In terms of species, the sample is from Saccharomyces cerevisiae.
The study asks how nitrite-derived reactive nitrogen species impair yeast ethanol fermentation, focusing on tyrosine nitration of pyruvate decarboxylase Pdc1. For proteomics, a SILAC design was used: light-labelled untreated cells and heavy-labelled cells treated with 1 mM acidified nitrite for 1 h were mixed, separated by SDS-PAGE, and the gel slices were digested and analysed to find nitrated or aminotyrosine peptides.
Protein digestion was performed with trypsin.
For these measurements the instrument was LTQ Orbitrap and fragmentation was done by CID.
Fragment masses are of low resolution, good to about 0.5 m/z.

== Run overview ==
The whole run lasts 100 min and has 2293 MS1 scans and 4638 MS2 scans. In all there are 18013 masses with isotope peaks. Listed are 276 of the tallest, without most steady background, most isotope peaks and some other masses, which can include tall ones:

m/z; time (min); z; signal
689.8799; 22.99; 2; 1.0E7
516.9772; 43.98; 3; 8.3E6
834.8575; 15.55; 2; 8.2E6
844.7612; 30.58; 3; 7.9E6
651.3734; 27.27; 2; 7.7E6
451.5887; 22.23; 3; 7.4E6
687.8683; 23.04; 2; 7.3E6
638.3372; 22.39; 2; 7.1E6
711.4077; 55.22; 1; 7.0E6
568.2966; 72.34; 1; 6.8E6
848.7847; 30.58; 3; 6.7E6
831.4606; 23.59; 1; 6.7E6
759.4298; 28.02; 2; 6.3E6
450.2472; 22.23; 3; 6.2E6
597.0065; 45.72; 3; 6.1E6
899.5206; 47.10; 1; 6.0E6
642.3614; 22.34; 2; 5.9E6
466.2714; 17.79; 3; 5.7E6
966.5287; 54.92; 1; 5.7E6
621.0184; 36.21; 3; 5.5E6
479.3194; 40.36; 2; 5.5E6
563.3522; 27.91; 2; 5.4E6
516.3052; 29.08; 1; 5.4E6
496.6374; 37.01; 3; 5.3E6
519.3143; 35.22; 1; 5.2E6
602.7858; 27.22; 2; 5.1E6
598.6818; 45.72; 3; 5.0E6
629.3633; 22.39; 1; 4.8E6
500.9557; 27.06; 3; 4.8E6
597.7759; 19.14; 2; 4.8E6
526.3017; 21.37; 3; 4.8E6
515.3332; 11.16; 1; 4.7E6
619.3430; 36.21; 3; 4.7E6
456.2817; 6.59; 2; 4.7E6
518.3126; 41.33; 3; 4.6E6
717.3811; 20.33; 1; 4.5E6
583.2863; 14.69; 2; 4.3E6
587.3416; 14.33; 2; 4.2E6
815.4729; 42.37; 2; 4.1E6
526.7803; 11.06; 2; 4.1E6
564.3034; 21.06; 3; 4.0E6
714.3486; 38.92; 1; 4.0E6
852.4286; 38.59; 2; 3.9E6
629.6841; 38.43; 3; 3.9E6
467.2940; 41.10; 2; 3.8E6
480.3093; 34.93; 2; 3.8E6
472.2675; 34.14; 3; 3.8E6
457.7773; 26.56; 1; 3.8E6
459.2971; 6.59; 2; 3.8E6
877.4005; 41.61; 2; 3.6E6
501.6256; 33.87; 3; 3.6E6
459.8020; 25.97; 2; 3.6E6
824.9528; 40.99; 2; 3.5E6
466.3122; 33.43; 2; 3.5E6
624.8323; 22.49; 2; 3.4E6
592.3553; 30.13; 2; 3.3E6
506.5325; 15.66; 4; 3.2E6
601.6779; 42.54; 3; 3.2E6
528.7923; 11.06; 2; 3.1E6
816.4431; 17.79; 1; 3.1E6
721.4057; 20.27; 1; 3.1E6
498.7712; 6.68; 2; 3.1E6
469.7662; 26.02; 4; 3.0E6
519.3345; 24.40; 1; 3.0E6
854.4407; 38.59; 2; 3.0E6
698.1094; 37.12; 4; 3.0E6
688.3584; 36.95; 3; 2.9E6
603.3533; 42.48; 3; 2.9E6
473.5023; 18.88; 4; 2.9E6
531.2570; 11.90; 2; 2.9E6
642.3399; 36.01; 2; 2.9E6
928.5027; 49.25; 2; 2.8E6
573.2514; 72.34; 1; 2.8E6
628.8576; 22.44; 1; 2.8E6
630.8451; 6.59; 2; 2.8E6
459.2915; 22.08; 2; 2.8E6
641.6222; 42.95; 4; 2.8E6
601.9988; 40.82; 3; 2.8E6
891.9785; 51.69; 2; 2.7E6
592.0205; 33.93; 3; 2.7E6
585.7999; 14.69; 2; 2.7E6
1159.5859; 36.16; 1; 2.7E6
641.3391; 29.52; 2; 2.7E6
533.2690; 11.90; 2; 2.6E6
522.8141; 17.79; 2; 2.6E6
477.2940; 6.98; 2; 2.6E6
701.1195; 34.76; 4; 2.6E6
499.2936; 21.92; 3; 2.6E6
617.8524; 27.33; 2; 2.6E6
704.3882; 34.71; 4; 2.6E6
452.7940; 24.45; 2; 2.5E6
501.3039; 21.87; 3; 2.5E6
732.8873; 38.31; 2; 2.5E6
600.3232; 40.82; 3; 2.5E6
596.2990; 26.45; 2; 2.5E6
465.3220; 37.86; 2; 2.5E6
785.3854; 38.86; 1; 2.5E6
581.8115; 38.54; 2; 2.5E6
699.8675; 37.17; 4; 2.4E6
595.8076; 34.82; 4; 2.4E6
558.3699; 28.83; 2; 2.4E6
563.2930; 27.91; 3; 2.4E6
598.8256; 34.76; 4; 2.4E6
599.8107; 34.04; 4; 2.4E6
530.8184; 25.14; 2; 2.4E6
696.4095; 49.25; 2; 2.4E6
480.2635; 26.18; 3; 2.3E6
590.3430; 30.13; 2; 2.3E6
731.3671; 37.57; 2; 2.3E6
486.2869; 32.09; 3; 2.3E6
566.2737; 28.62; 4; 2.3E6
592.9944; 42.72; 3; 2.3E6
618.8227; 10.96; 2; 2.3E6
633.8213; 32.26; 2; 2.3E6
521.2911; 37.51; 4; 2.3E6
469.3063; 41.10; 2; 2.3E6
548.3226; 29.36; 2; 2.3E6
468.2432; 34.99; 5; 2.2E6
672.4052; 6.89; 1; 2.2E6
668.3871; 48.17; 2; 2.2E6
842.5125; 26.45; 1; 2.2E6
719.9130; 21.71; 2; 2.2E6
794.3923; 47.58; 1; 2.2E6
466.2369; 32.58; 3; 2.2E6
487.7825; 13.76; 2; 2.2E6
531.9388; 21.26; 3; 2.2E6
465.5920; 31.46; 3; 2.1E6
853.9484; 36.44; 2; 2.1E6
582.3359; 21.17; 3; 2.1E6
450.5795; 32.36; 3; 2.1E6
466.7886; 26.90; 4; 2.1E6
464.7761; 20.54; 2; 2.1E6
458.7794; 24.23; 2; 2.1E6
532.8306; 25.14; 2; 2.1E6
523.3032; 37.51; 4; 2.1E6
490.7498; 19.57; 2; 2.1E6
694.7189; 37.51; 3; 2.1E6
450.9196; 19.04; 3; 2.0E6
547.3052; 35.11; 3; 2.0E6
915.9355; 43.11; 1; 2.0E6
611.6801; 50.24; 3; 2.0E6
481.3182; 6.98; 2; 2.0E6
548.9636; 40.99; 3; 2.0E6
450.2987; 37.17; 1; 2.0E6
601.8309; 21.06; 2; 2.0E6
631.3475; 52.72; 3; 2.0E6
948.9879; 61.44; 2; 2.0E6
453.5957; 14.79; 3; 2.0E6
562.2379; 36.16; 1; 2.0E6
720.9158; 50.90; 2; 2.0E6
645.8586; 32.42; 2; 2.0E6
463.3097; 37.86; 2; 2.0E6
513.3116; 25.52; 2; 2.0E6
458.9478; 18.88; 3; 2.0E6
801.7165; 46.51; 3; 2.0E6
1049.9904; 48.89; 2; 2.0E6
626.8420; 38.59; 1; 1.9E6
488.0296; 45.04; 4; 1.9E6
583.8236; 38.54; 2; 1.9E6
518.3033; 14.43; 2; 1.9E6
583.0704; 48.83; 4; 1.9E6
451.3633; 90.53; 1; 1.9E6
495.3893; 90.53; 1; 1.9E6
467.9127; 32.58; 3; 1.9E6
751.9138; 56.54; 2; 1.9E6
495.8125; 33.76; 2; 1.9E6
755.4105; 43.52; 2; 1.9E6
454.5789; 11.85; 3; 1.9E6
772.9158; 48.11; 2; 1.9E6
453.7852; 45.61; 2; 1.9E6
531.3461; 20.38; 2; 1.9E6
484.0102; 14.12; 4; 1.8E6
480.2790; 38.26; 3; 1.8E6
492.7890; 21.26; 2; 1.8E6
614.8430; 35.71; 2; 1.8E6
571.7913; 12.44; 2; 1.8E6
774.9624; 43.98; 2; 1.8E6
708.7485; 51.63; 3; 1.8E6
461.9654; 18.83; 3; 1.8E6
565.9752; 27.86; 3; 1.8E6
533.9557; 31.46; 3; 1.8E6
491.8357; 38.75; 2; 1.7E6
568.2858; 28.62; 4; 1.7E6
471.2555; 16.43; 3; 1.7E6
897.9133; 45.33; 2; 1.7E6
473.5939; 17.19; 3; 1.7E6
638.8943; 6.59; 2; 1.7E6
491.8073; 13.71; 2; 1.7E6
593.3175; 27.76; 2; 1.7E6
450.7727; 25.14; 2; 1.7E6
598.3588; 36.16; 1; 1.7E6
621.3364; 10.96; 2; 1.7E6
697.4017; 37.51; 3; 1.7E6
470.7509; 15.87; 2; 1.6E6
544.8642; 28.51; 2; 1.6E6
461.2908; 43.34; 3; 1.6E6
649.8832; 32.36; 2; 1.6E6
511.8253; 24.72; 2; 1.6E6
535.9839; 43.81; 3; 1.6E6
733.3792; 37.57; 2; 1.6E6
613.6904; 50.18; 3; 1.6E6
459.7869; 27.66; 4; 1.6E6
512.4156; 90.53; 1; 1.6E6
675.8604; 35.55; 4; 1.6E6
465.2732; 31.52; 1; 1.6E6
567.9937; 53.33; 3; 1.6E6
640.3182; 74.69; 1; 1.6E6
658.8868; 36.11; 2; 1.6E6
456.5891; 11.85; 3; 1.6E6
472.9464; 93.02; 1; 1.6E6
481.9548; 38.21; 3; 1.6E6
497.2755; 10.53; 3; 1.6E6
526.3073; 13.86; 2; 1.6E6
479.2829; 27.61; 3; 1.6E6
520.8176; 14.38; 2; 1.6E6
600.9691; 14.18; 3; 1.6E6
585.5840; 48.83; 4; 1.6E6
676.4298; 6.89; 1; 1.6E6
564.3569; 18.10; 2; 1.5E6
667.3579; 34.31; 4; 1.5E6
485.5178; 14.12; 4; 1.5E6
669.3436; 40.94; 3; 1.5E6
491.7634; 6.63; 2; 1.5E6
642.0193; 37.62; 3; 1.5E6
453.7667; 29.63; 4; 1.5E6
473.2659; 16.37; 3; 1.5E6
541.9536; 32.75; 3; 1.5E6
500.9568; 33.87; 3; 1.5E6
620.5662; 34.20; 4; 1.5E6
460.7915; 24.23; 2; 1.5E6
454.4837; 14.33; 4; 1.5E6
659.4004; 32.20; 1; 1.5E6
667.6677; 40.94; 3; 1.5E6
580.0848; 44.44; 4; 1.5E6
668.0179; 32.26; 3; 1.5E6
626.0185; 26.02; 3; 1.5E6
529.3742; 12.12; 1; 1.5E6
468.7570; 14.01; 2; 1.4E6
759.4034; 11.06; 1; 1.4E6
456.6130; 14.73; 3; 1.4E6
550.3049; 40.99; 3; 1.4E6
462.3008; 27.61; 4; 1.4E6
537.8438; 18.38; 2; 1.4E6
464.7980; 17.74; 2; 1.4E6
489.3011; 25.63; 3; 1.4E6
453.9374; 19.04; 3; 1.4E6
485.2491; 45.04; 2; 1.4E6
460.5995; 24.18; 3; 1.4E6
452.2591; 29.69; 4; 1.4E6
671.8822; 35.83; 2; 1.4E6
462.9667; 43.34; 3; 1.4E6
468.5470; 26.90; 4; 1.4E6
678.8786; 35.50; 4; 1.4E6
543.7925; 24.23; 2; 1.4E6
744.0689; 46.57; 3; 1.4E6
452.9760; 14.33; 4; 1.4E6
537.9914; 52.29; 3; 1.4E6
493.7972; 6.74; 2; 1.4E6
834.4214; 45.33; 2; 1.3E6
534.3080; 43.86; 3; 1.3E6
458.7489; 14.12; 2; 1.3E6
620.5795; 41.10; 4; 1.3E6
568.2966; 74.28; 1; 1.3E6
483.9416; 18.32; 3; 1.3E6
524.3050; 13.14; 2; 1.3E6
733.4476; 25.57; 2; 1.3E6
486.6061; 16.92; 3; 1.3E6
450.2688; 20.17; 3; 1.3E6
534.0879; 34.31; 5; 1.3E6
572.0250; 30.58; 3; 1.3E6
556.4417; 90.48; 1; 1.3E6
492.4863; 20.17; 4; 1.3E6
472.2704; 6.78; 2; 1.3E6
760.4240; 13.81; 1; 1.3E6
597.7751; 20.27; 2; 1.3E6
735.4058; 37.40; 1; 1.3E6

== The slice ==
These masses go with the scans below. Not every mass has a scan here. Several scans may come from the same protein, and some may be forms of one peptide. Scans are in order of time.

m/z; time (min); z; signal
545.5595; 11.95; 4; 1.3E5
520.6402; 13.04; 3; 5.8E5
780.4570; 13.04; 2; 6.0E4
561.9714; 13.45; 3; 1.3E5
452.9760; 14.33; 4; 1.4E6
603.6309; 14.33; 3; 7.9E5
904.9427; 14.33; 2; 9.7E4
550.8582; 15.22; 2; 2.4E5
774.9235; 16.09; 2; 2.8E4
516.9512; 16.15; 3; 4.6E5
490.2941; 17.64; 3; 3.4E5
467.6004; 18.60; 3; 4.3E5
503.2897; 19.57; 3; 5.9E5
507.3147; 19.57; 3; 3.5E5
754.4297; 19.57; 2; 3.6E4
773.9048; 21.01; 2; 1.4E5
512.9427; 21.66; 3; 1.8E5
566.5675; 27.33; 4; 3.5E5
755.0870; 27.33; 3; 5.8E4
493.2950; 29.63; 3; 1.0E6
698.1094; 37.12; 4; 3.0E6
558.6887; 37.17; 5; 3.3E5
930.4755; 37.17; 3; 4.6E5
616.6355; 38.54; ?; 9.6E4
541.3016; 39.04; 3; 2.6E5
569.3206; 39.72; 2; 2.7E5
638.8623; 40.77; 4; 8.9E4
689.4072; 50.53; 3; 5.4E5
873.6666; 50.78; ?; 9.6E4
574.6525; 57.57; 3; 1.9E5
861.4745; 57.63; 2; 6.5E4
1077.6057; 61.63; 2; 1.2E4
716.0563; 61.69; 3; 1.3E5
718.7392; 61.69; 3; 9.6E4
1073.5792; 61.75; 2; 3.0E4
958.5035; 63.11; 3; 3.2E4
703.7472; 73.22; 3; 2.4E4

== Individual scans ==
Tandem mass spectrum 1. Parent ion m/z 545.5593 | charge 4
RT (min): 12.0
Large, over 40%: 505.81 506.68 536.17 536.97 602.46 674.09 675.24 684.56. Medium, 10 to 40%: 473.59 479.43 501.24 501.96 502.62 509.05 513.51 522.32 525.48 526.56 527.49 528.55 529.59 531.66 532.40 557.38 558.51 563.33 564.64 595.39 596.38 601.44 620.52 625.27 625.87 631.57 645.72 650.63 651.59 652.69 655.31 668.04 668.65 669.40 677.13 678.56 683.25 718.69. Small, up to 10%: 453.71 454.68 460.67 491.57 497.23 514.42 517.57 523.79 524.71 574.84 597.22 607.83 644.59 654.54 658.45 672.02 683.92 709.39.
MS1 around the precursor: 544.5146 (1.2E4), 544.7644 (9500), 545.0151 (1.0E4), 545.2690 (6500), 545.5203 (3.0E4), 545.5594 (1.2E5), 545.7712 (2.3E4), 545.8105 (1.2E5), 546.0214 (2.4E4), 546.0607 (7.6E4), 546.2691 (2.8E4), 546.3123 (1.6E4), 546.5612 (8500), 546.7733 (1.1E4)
Fragment ions: no assignments
Sequences that fit: no confident match

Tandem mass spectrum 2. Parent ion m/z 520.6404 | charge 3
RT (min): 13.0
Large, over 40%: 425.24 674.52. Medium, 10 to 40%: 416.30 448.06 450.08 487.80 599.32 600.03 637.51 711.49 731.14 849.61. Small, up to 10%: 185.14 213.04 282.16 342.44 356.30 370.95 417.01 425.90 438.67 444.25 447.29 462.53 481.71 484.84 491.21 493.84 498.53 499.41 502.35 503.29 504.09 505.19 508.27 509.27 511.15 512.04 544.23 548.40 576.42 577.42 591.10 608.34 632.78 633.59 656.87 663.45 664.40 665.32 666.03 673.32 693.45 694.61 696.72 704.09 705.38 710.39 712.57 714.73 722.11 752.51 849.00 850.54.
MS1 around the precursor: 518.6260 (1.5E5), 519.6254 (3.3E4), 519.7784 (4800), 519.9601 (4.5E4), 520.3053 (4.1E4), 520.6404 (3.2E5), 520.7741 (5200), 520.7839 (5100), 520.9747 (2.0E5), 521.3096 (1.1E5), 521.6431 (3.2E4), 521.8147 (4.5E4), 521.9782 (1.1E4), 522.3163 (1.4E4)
Fragment ions: 416.30 -> y(8)-H2O++; 425.24 -> y(8)++; 450.08 -> y(12)+++; 487.80 -> y(13)+++; 493.84 -> y(9)++; 599.32 -> y(11)-H2O++; 637.51 -> y(6)+; 674.52 -> y(12)++; 711.49 -> b(6)+; 712.57 -> b(6)+ M+1; 731.14 -> y(13)++; 752.51 -> y(7)+; 849.61 -> y(8)+; 850.54 -> y(8)+ M+1
Sequences that fit:
1. VLK[Label:2H(4)]QTHPDTGISQK[Label:2H(4)] [99%]
Protein: Histone H2B.2 (HTB2, P02294) (or a close relative)

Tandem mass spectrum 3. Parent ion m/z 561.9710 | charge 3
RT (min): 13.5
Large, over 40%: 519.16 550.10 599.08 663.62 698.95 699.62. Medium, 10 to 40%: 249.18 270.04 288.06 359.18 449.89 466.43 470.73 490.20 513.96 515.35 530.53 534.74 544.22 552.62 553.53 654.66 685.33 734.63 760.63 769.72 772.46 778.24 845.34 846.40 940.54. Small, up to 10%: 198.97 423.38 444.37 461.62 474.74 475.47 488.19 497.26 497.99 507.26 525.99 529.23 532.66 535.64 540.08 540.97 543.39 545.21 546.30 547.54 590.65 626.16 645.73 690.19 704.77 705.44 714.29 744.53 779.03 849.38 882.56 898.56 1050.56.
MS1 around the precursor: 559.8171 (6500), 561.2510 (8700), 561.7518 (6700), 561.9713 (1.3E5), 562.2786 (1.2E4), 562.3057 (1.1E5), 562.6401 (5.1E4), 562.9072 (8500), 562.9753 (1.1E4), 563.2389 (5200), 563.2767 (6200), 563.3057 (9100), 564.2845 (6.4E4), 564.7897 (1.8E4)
Fragment ions: 270.04 -> b(3)-H2O+; 288.06 -> b(3)+; 359.18 -> b(4)+; 444.37 -> y(4)+; 466.43 -> y(13)+++; 470.73 -> y(9)++; 488.19 -> b(5)+; 490.20 -> y(14)+++; 497.26 -> y(5)-H2O+; 515.35 -> y(5)+; 519.16 -> y(15)+++; 525.99 -> y(10)-H2O++; 534.74 -> y(10)++; 599.08 -> y(11)++; 663.62 -> y(12)++; 685.33 -> y(6)+; 698.95 -> y(13)++; 734.63 -> y(14)++; 744.53 -> b(7)+; 760.63 -> b(15)-H2O++; 769.72 -> b(15)++; 772.46 -> y(7)+; 778.24 -> y(15)++; 940.54 -> y(9)+
Sequences that fit:
1. [Acetyl]-SSAAEKKPASK[Acetyl]APAEK [98%]
Protein: Histone H2B.2 (HTB2, P02294)

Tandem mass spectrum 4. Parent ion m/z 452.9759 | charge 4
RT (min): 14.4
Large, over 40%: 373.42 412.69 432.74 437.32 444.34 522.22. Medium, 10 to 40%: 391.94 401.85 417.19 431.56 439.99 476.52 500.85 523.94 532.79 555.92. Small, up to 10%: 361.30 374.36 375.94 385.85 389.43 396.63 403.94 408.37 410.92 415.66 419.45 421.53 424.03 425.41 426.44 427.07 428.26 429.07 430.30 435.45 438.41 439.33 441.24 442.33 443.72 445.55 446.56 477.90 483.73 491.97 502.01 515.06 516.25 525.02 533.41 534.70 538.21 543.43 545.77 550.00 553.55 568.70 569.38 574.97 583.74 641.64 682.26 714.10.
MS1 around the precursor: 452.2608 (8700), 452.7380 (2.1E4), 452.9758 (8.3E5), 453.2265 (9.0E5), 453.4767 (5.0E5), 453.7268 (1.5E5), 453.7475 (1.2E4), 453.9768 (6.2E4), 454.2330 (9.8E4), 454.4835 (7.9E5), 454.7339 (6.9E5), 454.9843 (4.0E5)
Fragment ions: 361.30 -> y(3)+; 373.42 -> y(6)++; 476.52 -> y(11)+++ or y(4)+; 522.22 -> y(12)+++; 523.94 -> b(9)-H2O++; 532.79 -> b(9)++; 555.92 -> y(13)+++
Sequences that fit:
1. SGTHNM[Oxidation]YKEIRDVSR [85%]
2. something else [15%]
Protein: Large ribosomal subunit protein eL20A (RPL20A, P0CX23)

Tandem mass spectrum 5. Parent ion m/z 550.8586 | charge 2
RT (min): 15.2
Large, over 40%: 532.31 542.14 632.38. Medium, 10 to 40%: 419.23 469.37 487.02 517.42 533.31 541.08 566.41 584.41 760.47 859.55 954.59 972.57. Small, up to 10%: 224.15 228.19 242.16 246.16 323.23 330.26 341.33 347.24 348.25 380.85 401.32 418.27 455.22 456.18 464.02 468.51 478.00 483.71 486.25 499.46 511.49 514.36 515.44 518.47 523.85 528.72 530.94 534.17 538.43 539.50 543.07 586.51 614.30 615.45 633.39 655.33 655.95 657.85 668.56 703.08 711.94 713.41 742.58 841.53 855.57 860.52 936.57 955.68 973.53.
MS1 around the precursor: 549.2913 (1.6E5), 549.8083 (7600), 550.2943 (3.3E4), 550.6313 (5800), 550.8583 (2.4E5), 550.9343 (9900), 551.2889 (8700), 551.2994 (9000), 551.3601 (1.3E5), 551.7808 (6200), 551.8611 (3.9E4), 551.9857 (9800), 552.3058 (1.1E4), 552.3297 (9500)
Fragment ions: 224.15 -> b(2)-H2O+; 228.19 -> y(2)-H2O+; 242.16 -> b(2)+; 246.16 -> y(2)+; 323.23 -> b(3)-H2O+; 341.33 -> b(3)+; 469.37 -> b(4)+; 487.02 -> y(9)++; 517.42 -> y(5)+; 518.47 -> y(5)+ M+1; 542.14 -> prec-H2O++; 566.41 -> b(5)-H2O+; 584.41 -> b(5)+; 614.30 -> y(6)-H2O+; 632.38 -> y(6)+; 633.39 -> y(6)+ M+1; 760.47 -> y(7)+; 841.53 -> y(8)-H2O+; 855.57 -> b(8)+; 859.55 -> y(8)+; 860.52 -> y(8)+ M+1; 936.57 -> b(9)-H2O+; 954.59 -> b(9)+; 972.57 -> y(9)+; 973.53 -> y(9)+ M+1
Sequences that fit:
1. KLVKN[Deamidated]GTIVK [99%]
Protein: Large ribosomal subunit protein eL19A (RPL19A, P0CX82)

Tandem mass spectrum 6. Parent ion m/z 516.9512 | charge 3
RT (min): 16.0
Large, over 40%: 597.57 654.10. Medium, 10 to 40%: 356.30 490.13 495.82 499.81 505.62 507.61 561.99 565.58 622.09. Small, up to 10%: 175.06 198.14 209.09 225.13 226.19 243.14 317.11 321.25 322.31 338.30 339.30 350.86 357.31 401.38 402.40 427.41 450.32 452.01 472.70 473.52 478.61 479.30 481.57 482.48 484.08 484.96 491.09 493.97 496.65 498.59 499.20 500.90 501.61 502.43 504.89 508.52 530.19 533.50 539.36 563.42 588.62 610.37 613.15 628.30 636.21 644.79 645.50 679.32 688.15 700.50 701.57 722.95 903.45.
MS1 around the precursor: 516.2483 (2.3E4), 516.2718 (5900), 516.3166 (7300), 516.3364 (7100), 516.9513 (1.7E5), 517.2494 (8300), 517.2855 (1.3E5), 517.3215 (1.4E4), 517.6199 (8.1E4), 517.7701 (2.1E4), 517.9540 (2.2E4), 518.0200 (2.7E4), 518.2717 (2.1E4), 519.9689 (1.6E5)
Fragment ions: 175.06 -> y(1)+; 225.13 -> b(2)-H2O+; 243.14 -> b(2)+; 338.30 -> b(3)-H2O+; 356.30 -> b(3)+; 357.31 -> b(3)+ M+1; 401.38 -> y(6)++; 427.41 -> b(4)+; 450.32 -> y(3)+; 493.97 -> b(9)++; 561.99 -> y(9)++; 563.42 -> y(4)+; 597.57 -> y(10)++; 654.10 -> y(11)++; 688.15 -> b(12)++; 700.50 -> y(5)+; 701.57 -> y(5)+ M+1
Sequences that fit:
1. NKIAGYTTHLM[Oxidation]KR [99%]
Protein: Small ribosomal subunit protein eS17B (RPS17B, P14127) (or a close relative)

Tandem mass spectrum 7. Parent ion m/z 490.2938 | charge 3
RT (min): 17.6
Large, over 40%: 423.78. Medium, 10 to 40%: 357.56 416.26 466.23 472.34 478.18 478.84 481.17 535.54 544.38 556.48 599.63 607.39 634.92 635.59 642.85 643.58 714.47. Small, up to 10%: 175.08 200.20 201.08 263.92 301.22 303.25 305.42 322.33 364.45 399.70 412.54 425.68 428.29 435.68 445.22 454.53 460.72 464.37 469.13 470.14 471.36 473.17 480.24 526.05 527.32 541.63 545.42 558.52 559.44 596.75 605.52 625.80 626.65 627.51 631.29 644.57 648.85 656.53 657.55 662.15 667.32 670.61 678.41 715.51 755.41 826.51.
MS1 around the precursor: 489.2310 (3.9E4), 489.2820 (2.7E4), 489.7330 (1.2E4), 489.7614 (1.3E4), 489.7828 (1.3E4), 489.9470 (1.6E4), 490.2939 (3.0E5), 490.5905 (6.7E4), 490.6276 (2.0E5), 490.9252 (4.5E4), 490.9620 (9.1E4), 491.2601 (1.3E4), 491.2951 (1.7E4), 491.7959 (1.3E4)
Fragment ions: 175.08 -> y(1)+; 303.25 -> y(2)+; 357.56 -> y(10)+++; 416.26 -> y(3)+; 423.78 -> y(12)+++; 535.54 -> y(10)++; 544.38 -> y(4)+; 545.42 -> y(4)+ M+1; 599.63 -> y(11)++; 634.92 -> y(12)++; 643.58 -> y(5)+; 644.57 -> y(5)+ M+1; 656.53 -> b(7)+; 714.47 -> y(6)+; 715.51 -> y(6)+ M+1; 755.41 -> b(8)+; 826.51 -> b(9)+
Sequences that fit:
1. AEAKAQGVAVQLKR [99%]
Protein: Large ribosomal subunit protein eL21A (RPL21A, Q02753) (or a close relative)

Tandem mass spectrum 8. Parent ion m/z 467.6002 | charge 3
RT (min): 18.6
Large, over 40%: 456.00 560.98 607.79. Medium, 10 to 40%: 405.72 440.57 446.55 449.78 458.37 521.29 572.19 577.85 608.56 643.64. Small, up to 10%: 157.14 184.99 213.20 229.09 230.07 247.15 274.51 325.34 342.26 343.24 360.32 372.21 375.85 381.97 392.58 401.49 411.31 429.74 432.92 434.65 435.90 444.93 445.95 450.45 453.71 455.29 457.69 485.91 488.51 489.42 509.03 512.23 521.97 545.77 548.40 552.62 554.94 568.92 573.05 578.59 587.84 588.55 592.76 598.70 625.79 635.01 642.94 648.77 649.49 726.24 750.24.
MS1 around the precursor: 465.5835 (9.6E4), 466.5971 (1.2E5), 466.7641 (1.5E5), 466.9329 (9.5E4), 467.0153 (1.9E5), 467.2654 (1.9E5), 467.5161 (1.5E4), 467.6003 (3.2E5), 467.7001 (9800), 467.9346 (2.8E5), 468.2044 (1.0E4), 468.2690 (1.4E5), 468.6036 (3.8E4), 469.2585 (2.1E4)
Fragment ions: 247.15 -> b(2)+; 360.32 -> b(3)+; 411.31 -> y(3)+; 457.69 -> y(7)++; 521.29 -> y(9)++; 548.40 -> y(4)+; 577.85 -> y(10)++; 643.64 -> y(11)++; 649.49 -> y(5)+
Sequences that fit:
1. NK[Label:2H(4)]IAGYTTHLM[Oxidation]K[Label:2H(4)] [99%]
Protein: Small ribosomal subunit protein eS17B (RPS17B, P14127) (or a close relative)

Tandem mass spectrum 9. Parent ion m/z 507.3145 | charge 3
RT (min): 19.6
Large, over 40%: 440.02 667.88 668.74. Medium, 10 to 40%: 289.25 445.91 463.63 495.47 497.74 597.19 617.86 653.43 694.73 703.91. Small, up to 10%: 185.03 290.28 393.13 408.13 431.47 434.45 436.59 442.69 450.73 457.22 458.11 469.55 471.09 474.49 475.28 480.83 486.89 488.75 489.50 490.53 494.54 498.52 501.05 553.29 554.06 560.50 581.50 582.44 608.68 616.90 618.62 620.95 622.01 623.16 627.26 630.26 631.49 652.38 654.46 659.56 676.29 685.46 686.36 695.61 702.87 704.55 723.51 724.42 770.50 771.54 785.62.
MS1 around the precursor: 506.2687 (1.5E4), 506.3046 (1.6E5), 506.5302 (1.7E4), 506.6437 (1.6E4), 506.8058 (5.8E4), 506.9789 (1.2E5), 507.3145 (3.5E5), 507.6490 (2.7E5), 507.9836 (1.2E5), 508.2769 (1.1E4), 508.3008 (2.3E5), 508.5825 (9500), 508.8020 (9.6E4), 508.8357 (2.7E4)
Fragment ions: 185.03 -> b(2)+; 553.29 -> y(10)++ or b(11)-H2O++; 560.50 -> y(4)+; 617.86 -> y(11)++; 631.49 -> y(5)+; 668.74 -> y(12)++; 703.91 -> y(13)++
Sequences that fit:
1. IATEASK[Label:2H(4)]LAAYNK[Label:2H(4)]K[Label:2H(4)] [99%]
Protein: Histone H2B.2 (HTB2, P02294) (or a close relative)

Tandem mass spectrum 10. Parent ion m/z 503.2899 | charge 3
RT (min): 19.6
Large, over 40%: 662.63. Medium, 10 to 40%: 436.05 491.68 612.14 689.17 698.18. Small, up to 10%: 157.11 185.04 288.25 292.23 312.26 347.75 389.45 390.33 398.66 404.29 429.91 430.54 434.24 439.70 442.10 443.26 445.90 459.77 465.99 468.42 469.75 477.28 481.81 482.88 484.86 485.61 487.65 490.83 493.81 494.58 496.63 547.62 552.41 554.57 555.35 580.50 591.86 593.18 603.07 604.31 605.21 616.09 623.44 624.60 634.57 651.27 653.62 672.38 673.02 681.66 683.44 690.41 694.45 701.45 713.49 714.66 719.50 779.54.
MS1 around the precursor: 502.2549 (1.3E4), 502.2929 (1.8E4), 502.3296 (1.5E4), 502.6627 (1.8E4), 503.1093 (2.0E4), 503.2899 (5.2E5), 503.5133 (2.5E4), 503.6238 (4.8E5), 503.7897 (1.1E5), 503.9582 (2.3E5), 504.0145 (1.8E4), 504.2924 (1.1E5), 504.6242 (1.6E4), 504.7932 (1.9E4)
Against scan 9, the neutral mass is about 12.07 Da lighter. Recurring here: scan 9's b(2)+. Shifted by that mass, divided by the ion's charge: that scan's y(11)++ to 612.14, y(12)++ to 662.63, y(13)++ to 698.18.
Fragment ions: 185.04 -> b(2)+; 436.05 -> y(12)-H2O+++; 547.62 -> y(10)++; 552.41 -> y(4)+; 612.14 -> y(11)++; 623.44 -> y(5)+; 624.60 -> y(5)+ M+1; 662.63 -> y(12)++; 681.66 -> b(13)++; 689.17 -> y(13)-H2O++; 694.45 -> y(6)+; 698.18 -> y(13)++
Sequences that fit:
1. IATEASKLAAYNKK [99%]
Protein: Histone H2B.2 (HTB2, P02294) (or a close relative)

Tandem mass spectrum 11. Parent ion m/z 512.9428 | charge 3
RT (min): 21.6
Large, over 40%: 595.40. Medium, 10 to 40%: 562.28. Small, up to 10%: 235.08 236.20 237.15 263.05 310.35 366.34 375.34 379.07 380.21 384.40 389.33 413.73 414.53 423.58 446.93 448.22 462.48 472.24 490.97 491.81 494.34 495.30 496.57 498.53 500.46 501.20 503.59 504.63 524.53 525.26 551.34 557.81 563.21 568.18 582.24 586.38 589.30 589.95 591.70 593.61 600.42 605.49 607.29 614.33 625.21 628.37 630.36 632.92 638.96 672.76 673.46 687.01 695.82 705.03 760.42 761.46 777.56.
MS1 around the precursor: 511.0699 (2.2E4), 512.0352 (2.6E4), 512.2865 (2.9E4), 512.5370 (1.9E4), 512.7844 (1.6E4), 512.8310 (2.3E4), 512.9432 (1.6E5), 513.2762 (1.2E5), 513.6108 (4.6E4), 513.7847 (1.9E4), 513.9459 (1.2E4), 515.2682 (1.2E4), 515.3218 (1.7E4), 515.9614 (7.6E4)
Fragment ions: 495.30 -> b(4)-H2O+; 673.46 -> y(5)+; 695.82 -> b(11)++; 760.42 -> y(6)+; 761.46 -> y(6)+ M+1
Sequences that fit:
1. VRKETYSSYIYK [99%]
Protein: Histone H2B.2 (HTB2, P02294)

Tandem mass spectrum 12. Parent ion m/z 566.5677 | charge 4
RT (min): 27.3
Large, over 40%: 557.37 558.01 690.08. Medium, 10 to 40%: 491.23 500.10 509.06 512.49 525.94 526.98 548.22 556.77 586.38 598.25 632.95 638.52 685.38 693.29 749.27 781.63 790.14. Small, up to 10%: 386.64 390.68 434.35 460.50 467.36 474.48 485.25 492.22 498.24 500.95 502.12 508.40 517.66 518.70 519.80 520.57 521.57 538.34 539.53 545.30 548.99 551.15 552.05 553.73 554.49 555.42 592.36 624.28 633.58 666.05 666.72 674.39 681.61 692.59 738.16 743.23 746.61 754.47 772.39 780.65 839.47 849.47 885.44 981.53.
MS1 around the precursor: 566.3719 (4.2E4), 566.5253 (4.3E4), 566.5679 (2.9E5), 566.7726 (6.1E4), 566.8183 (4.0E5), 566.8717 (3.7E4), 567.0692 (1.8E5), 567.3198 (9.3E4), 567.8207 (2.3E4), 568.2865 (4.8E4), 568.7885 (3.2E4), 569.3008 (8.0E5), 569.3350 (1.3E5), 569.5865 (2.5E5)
Fragment ions: 460.50 -> y(12)+++; 491.23 -> b(10)-H2O++; 512.49 -> y(9)++; 586.38 -> b(6)+; 632.95 -> y(11)++; 685.38 -> b(7)+; 690.08 -> y(12)++; 746.61 -> y(13)++; 772.39 -> b(8)+; 790.14 -> y(14)++; 839.47 -> y(15)++; 885.44 -> b(9)+; 981.53 -> b(10)-H2O+
Sequences that fit:
1. KASGEIVSINQINEAHPTKVK [90%]
Protein: Large ribosomal subunit protein eL20A (RPL20A, P0CX23)

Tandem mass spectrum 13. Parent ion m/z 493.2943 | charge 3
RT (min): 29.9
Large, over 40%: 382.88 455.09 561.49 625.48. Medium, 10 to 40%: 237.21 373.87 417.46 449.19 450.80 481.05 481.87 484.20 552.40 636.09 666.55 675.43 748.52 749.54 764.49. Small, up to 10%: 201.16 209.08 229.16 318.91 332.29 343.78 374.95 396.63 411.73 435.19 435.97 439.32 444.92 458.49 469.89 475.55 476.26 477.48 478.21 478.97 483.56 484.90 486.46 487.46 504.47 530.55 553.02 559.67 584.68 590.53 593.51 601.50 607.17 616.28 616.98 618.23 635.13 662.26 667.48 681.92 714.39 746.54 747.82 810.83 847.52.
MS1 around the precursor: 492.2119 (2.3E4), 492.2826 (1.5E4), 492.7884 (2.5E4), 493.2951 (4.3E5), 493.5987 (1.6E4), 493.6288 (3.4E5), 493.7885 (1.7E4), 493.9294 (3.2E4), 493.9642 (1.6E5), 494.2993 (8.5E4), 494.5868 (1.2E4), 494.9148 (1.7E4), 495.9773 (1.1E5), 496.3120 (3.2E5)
Fragment ions: 201.16 -> a(2)+; 229.16 -> b(2)+; 382.88 -> y(6)++; 417.46 -> y(10)+++; 455.09 -> y(11)+++; 504.47 -> b(4)+; 561.49 -> y(9)++; 625.48 -> y(10)++; 666.55 -> b(11)++; 681.92 -> y(11)++; 714.39 -> b(6)+; 764.49 -> y(6)+
Sequences that fit:
1. DLKFPLPHRVQK [99%]
Protein: Large ribosomal subunit protein eL20A (RPL20A, P0CX23)

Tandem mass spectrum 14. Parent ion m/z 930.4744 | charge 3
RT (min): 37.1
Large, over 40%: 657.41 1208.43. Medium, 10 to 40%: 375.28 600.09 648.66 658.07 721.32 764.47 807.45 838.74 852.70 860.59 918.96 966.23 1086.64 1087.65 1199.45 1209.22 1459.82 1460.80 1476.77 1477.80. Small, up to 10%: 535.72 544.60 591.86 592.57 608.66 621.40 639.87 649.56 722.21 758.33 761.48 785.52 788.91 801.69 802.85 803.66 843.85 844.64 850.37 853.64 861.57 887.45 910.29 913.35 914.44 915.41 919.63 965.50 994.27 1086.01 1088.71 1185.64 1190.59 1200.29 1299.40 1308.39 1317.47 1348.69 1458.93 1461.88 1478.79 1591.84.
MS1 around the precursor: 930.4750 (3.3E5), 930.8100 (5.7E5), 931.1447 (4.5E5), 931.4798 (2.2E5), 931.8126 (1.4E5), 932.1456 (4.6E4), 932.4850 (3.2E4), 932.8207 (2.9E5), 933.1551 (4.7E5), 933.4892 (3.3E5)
Fragment ions: 375.28 -> y(3)+; 600.09 -> b(9)++; 657.41 -> b(10)++ or y(6)-NH3+; 721.32 -> b(11)++ or y(18)+++; 761.48 -> y(7)+; 764.47 -> y(19)+++; 785.52 -> b(6)+; 802.85 -> b(12)++; 807.45 -> y(20)+++; 852.70 -> b(13)++; 860.59 -> y(8)+ or y(15)++; 914.44 -> b(7)+; 915.41 -> b(7)+ M+1; 965.50 -> b(15)++; 1086.64 -> y(10)+; 1087.65 -> y(10)+ M+1; 1185.64 -> y(11)+; 1199.45 -> b(20)-H2O++ or b(20)-NH3++; 1208.43 -> b(20)++; 1308.39 -> b(22)++; 1348.69 -> y(12)+; 1459.82 -> y(13)-NH3+; 1460.80 -> y(13)-NH3+ M+1; 1476.77 -> y(13)+; 1477.80 -> y(13)+ M+1; 1591.84 -> y(14)+
Sequences that fit:
1. LQEEERERKDQYVPEVSALDLSR [99%]
Protein: Small ribosomal subunit protein eS17B (RPS17B, P14127) (or a close relative)

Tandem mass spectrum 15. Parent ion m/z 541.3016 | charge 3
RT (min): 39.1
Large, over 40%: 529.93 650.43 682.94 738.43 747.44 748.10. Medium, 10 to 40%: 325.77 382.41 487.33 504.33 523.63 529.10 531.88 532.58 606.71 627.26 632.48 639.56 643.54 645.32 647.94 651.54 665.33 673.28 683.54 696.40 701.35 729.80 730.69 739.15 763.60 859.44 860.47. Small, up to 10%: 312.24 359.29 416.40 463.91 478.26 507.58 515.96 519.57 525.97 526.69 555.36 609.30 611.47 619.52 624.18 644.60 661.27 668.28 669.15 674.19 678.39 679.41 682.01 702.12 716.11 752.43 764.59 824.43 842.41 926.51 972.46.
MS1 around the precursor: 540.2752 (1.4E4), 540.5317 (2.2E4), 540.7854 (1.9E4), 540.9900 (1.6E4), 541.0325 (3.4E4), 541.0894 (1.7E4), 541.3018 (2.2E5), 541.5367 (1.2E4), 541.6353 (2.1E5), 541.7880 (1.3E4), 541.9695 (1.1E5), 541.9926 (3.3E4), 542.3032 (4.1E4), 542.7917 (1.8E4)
Fragment ions: 325.77 -> y(5)++; 359.29 -> y(3)+; 382.41 -> y(6)++; 463.91 -> y(7)++; 504.33 -> b(4)-H2O+; 507.58 -> y(8)++; 609.30 -> b(5)+; 650.43 -> y(5)+; 651.54 -> y(5)+ M+1; 678.39 -> b(6)-H2O+; 682.01 -> b(11)++; 682.94 -> y(11)++; 696.40 -> b(6)+; 738.43 -> b(12)++; 747.44 -> y(12)++; 763.60 -> y(6)+; 764.59 -> y(6)+ M+1; 859.44 -> b(7)+; 860.47 -> b(7)+ M+1; 972.46 -> b(8)+
Sequences that fit:
1. KETYSSYIYKVLK [99%]
Protein: Histone H2B.2 (HTB2, P02294) (or a close relative)

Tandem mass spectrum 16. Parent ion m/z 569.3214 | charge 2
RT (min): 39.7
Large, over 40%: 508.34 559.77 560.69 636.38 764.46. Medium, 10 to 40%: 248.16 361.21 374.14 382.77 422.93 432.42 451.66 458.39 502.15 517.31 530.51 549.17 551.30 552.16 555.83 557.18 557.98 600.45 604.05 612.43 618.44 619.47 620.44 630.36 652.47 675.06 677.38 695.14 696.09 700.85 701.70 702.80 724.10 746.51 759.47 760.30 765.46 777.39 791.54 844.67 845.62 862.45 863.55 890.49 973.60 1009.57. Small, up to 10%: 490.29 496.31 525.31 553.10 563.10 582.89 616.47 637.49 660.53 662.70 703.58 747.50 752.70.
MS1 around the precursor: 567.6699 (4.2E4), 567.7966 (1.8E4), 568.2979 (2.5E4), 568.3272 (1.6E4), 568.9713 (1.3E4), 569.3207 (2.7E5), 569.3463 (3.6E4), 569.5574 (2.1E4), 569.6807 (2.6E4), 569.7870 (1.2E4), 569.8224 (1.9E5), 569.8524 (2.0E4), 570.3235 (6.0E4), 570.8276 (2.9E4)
Fragment ions: 248.16 -> y(2)+; 361.21 -> y(3)+; 374.14 -> b(3)+; 382.77 -> y(6)++; 432.42 -> y(7)++; 490.29 -> y(4)-H2O+; 508.34 -> y(4)+; 560.69 -> prec-H2O++; 630.36 -> b(5)+; 636.38 -> y(5)+; 637.49 -> y(5)+ M+1; 759.47 -> b(6)-H2O+; 764.46 -> y(6)+; 765.46 -> y(6)+ M+1; 777.39 -> b(6)+; 863.55 -> y(7)+; 890.49 -> b(7)+; 973.60 -> b(8)-H2O+; 1009.57 -> y(8)-NH3+
Sequences that fit:
1. [Gln->pyro-Glu]-QYVKQFLTK [99%]
Protein: Large ribosomal subunit protein eL20A (RPL20A, P0CX23)

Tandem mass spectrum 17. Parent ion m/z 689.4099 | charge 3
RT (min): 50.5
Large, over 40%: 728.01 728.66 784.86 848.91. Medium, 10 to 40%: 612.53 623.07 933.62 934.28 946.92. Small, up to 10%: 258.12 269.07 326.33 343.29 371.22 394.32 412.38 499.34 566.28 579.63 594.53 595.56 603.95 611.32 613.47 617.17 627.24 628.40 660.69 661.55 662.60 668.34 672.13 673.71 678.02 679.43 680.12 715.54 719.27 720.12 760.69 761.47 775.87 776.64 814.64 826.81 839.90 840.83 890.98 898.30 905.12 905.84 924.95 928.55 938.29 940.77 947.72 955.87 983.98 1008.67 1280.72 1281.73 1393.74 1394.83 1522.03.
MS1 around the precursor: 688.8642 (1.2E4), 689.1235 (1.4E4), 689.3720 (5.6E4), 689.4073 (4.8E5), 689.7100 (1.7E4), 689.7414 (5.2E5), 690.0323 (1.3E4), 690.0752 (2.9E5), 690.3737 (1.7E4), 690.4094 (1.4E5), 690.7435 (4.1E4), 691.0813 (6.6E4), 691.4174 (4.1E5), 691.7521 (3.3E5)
Fragment ions: 258.12 -> b(3)+; 343.29 -> a(4)+; 371.22 -> b(4)+; 566.28 -> y(15)+++; 594.53 -> b(6)-H2O+; 595.56 -> b(6)-H2O+ M+1; 612.53 -> b(6)+; 613.47 -> b(6)+ M+1; 623.07 -> y(11)++; 660.69 -> y(18)+++; 679.43 -> y(12)++; 728.01 -> y(13)++; 784.86 -> y(14)++; 848.91 -> y(15)++; 905.12 -> y(16)++; 933.62 -> y(17)++; 946.92 -> b(18)++; 1008.67 -> b(10)+
Sequences that fit:
1. SLGLKLPLSVINVSAQRDR [99%]
Protein: Small ribosomal subunit protein eS17B (RPS17B, P14127) (or a close relative)

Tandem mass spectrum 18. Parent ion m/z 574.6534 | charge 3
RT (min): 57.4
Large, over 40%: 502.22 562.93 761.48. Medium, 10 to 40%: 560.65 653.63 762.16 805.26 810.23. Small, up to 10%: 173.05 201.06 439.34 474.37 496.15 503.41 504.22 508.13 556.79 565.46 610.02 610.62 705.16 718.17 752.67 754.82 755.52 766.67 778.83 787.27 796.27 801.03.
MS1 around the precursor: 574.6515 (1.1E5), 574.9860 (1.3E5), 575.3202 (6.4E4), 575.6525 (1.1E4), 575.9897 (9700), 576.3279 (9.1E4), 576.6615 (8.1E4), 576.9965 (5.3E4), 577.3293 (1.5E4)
Fragment ions: 201.06 -> b(2)+; 504.22 -> b(5)+; 560.65 -> y(9)++; 610.02 -> y(10)++; 653.63 -> y(11)++; 718.17 -> y(12)++; 761.48 -> y(13)++; 805.26 -> y(14)++
Sequences that fit:
1. LSSESVIEQIVKYAR [99%]
Protein: Small ribosomal subunit protein uS15 (RPS13, P05756)

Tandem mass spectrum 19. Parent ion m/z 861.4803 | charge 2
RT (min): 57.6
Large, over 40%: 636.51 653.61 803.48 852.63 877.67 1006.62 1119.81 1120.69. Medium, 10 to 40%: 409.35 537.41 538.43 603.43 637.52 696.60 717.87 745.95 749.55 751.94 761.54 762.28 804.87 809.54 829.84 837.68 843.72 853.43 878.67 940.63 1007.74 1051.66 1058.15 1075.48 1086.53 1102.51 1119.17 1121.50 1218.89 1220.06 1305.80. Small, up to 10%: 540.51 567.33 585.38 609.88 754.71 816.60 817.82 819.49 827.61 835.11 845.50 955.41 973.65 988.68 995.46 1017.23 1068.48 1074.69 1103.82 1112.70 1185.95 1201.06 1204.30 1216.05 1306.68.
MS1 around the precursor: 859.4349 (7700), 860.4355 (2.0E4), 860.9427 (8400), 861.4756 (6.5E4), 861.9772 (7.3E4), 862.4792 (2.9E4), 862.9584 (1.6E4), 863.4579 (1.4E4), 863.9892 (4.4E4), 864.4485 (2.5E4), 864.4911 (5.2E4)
Same neutral mass as scan 18, in a different charge state and at about the same time. Shared peaks include scan 18's y(11)++, y(13)++ and y(14)++.
Fragment ions: 409.35 -> y(3)+; 537.41 -> y(4)+; 585.38 -> b(6)-H2O+; 603.43 -> b(6)+; 636.51 -> y(5)+; 637.52 -> y(5)+ M+1; 653.61 -> y(11)++; 749.55 -> y(6)+; 761.54 -> y(13)++; 804.87 -> y(14)++; 827.61 -> b(8)-H2O+; 845.50 -> b(8)+; 852.63 -> prec-H2O++; 877.67 -> y(7)+; 878.67 -> y(7)+ M+1; 973.65 -> b(9)+; 988.68 -> y(8)-H2O+; 1006.62 -> y(8)+; 1007.74 -> y(8)+ M+1; 1086.53 -> b(10)+; 1119.81 -> y(9)+; 1120.69 -> y(9)+ M+1; 1218.89 -> y(10)+; 1220.06 -> y(10)+ M+1; 1305.80 -> y(11)+; 1306.68 -> y(11)+ M+1
Sequences that fit:
1. LSSESVIEQIVKYAR [99%]
Protein: Small ribosomal subunit protein uS15 (RPS13, P05756)

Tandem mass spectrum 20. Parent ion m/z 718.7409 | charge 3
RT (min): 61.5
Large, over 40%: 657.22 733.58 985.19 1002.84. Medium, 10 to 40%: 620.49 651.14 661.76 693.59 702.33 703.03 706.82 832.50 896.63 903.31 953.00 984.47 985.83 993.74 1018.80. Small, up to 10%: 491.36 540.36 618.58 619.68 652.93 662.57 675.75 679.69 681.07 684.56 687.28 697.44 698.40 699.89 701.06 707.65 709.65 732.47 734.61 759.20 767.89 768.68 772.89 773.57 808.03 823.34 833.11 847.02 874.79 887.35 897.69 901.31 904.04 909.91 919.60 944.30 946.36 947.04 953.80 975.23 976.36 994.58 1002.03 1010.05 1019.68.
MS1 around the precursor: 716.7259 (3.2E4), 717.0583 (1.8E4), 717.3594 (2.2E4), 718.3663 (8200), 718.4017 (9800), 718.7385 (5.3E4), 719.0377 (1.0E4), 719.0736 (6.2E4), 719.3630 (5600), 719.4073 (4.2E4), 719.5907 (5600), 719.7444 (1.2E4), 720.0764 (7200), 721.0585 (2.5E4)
Fragment ions: 491.36 -> y(4)+; 540.36 -> b(5)+; 620.49 -> y(5)+; 652.93 -> b(12)-H2O++; 657.22 -> y(17)+++; 661.76 -> b(12)++; 687.28 -> b(6)+; 733.58 -> y(6)+; 767.89 -> b(14)++; 832.50 -> y(7)+ or b(15)++; 896.63 -> b(16)++; 919.60 -> y(8)+; 953.00 -> b(17)++; 985.19 -> y(17)++; 993.74 -> b(18)-H2O++; 1002.84 -> b(18)++
Sequences that fit:
1. NAPAWFK[Label:2H(4)]LSSESVIEQIVK[Label:2H(4)] [99%]
Protein: Small ribosomal subunit protein uS15 (RPS13, P05756)

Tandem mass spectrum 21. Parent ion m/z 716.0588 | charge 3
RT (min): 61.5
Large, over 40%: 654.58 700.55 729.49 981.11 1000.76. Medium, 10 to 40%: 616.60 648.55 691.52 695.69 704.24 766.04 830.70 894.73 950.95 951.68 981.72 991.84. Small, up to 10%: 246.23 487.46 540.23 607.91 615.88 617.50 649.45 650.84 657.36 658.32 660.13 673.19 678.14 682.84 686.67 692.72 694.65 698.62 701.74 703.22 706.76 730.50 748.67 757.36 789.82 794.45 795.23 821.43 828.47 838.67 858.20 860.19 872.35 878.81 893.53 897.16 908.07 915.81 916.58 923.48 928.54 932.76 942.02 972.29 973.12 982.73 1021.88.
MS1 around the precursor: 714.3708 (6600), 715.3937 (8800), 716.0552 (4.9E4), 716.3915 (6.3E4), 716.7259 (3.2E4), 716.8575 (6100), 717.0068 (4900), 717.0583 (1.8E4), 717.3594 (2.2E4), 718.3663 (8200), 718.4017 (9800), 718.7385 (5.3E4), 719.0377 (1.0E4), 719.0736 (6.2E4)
Compared with scan 20, the neutral mass is about 8.05 Da lighter. Shared peaks include that scan's b(5)+. Shifted by that mass, divided by the ion's charge: scan 20's y(17)++ to 981.11, y(17)+++ to 654.58.
Fragment ions: 246.23 -> y(2)+; 487.46 -> y(4)+; 540.23 -> b(5)+; 616.60 -> y(5)+ or b(11)++; 650.84 -> b(12)-H2O++; 654.58 -> y(17)+++; 660.13 -> b(12)++; 700.55 -> b(13)-H2O++; 729.49 -> y(6)+; 766.04 -> b(14)++; 830.70 -> b(15)++; 894.73 -> b(16)++; 897.16 -> y(15)++; 928.54 -> b(8)+; 932.76 -> y(16)++; 950.95 -> b(17)++; 972.29 -> y(17)-H2O++; 981.11 -> y(17)++; 991.84 -> b(18)-H2O++; 1000.76 -> b(18)++
Sequences that fit:
1. NAPAWFKLSSESVIEQIVK [99%]
Protein: Small ribosomal subunit protein uS15 (RPS13, P05756)

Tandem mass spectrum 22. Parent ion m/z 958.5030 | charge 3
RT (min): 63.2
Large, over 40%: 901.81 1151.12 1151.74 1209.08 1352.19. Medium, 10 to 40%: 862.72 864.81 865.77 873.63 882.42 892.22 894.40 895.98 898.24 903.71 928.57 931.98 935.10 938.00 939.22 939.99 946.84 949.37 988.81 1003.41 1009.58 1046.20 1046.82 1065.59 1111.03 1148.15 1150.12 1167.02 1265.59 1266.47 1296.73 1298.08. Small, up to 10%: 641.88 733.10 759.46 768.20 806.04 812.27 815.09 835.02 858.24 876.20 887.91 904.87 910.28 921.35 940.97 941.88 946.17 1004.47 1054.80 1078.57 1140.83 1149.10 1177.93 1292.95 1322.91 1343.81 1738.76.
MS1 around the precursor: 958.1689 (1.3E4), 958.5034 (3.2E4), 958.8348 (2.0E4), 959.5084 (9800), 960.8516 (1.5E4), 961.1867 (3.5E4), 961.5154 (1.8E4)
Fragment ions: 733.10 -> y(13)++; 873.63 -> y(16)-H2O++; 882.42 -> y(16)++ or y(24)+++; 901.81 -> y(25)+++; 939.22 -> y(17)++; 988.81 -> y(18)++; 1046.20 -> y(19)++; 1151.12 -> y(21)++; 1209.08 -> y(22)++; 1265.59 -> y(23)++; 1352.19 -> y(25)++
Sequences that fit:
1. AVGDNDPIDVLEIGETIAYTGQVKQVK selected as M+1 [45%]
2. AVGDN[Deamidated]DPIDVLEIGETIAYTGQVKQVK [25%]
3. something else [30%]
The 1 Da shift has two readings: isotope or deamidation.
Protein: Inorganic pyrophosphatase (IPP1, P00817), if the peptide is right

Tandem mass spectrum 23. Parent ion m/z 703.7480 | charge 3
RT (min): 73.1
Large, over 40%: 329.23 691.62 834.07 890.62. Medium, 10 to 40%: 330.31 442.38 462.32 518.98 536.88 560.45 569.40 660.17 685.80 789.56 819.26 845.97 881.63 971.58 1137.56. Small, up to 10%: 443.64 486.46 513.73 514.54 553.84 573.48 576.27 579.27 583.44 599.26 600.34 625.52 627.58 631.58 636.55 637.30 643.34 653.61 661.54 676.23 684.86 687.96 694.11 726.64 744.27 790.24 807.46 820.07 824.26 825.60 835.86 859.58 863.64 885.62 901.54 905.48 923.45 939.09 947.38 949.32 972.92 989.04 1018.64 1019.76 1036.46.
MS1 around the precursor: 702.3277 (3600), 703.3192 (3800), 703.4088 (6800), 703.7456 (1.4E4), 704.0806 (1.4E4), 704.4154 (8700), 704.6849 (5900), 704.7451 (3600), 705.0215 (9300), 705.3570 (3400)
Fragment ions: no assignments
Sequences that fit: no peptide assigned

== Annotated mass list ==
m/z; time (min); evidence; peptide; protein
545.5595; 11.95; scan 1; no label; -
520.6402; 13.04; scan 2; VLK[Label:2H(4)]QTHPDTGISQK[Label:2H(4)]; HTB2 (or a close relative)
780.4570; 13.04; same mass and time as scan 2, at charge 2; VLK[Label:2H(4)]QTHPDTGISQK[Label:2H(4)]; HTB2 (or a close relative)
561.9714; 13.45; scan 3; [Acetyl]-SSAAEKKPASK[Acetyl]APAEK; HTB2
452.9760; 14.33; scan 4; SGTHNM[Oxidation]YKEIRDVSR; RPL20A
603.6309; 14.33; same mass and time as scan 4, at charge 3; SGTHNM[Oxidation]YKEIRDVSR; RPL20A
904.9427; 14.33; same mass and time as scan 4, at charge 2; SGTHNM[Oxidation]YKEIRDVSR; RPL20A
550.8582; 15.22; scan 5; KLVKN[Deamidated]GTIVK; RPL19A
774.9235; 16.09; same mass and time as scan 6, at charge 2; NKIAGYTTHLM[Oxidation]KR; RPS17B (or a close relative)
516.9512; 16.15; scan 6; NKIAGYTTHLM[Oxidation]KR; RPS17B (or a close relative)
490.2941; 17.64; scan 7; AEAKAQGVAVQLKR; RPL21A (or a close relative)
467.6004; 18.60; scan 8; NK[Label:2H(4)]IAGYTTHLM[Oxidation]K[Label:2H(4)]; RPS17B (or a close relative)
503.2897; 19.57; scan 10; IATEASKLAAYNKK; HTB2 (or a close relative)
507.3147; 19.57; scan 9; IATEASK[Label:2H(4)]LAAYNK[Label:2H(4)]K[Label:2H(4)]; HTB2 (or a close relative)
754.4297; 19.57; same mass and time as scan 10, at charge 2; IATEASKLAAYNKK; HTB2 (or a close relative)
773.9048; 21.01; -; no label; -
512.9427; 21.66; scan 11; VRKETYSSYIYK; HTB2
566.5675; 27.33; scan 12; KASGEIVSINQINEAHPTKVK; RPL20A
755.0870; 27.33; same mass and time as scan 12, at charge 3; KASGEIVSINQINEAHPTKVK; RPL20A
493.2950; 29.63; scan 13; DLKFPLPHRVQK; RPL20A
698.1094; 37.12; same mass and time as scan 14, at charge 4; LQEEERERKDQYVPEVSALDLSR; RPS17B (or a close relative)
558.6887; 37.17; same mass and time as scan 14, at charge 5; LQEEERERKDQYVPEVSALDLSR; RPS17B (or a close relative)
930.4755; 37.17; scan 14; LQEEERERKDQYVPEVSALDLSR; RPS17B (or a close relative)
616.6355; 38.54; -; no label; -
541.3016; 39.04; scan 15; KETYSSYIYKVLK; HTB2 (or a close relative)
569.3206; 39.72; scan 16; [Gln->pyro-Glu]-QYVKQFLTK; RPL20A
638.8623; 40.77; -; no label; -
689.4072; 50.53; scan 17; SLGLKLPLSVINVSAQRDR; RPS17B (or a close relative)
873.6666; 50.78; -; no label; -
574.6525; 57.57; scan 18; LSSESVIEQIVKYAR; RPS13
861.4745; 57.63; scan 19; LSSESVIEQIVKYAR; RPS13
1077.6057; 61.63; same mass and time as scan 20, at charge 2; NAPAWFK[Label:2H(4)]LSSESVIEQIVK[Label:2H(4)]; RPS13
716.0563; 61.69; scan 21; NAPAWFKLSSESVIEQIVK; RPS13
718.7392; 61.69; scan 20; NAPAWFK[Label:2H(4)]LSSESVIEQIVK[Label:2H(4)]; RPS13
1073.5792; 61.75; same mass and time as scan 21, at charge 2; NAPAWFKLSSESVIEQIVK; RPS13
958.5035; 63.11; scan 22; AVGDNDPIDVLEIGETIAYTGQVKQVK selected as M+1 (only a guess); IPP1, if the peptide is right
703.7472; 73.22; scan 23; no label; -

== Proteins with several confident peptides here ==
- Scans 2, 3, 9, 10, 11 and 15: 5 peptides of Histone H2B.2 (HTB2, P02294). These scans cover residues 2-17, 36-61 and 77-90 of its 131 residues. 3 of the peptides could also come from a close relative.
- Scans 4, 12, 13 and 16: 4 peptides of Large ribosomal subunit protein eL20A (RPL20A, P0CX23). These scans cover residues 53-73, 85-99 and 138-158 of its 172 residues.
- Scans 6, 8, 14 and 17: 4 peptides of Small ribosomal subunit protein eS17B (RPS17B, P14127). These scans cover residues 48-60, 73-95 and 112-130 of its 136 residues. Each could also come from a close relative.
- Scans 18, 19, 20 and 21: 2 peptides of Small ribosomal subunit protein uS15 (RPS13, P05756). These scans cover residues 21-42 of its 151 residues.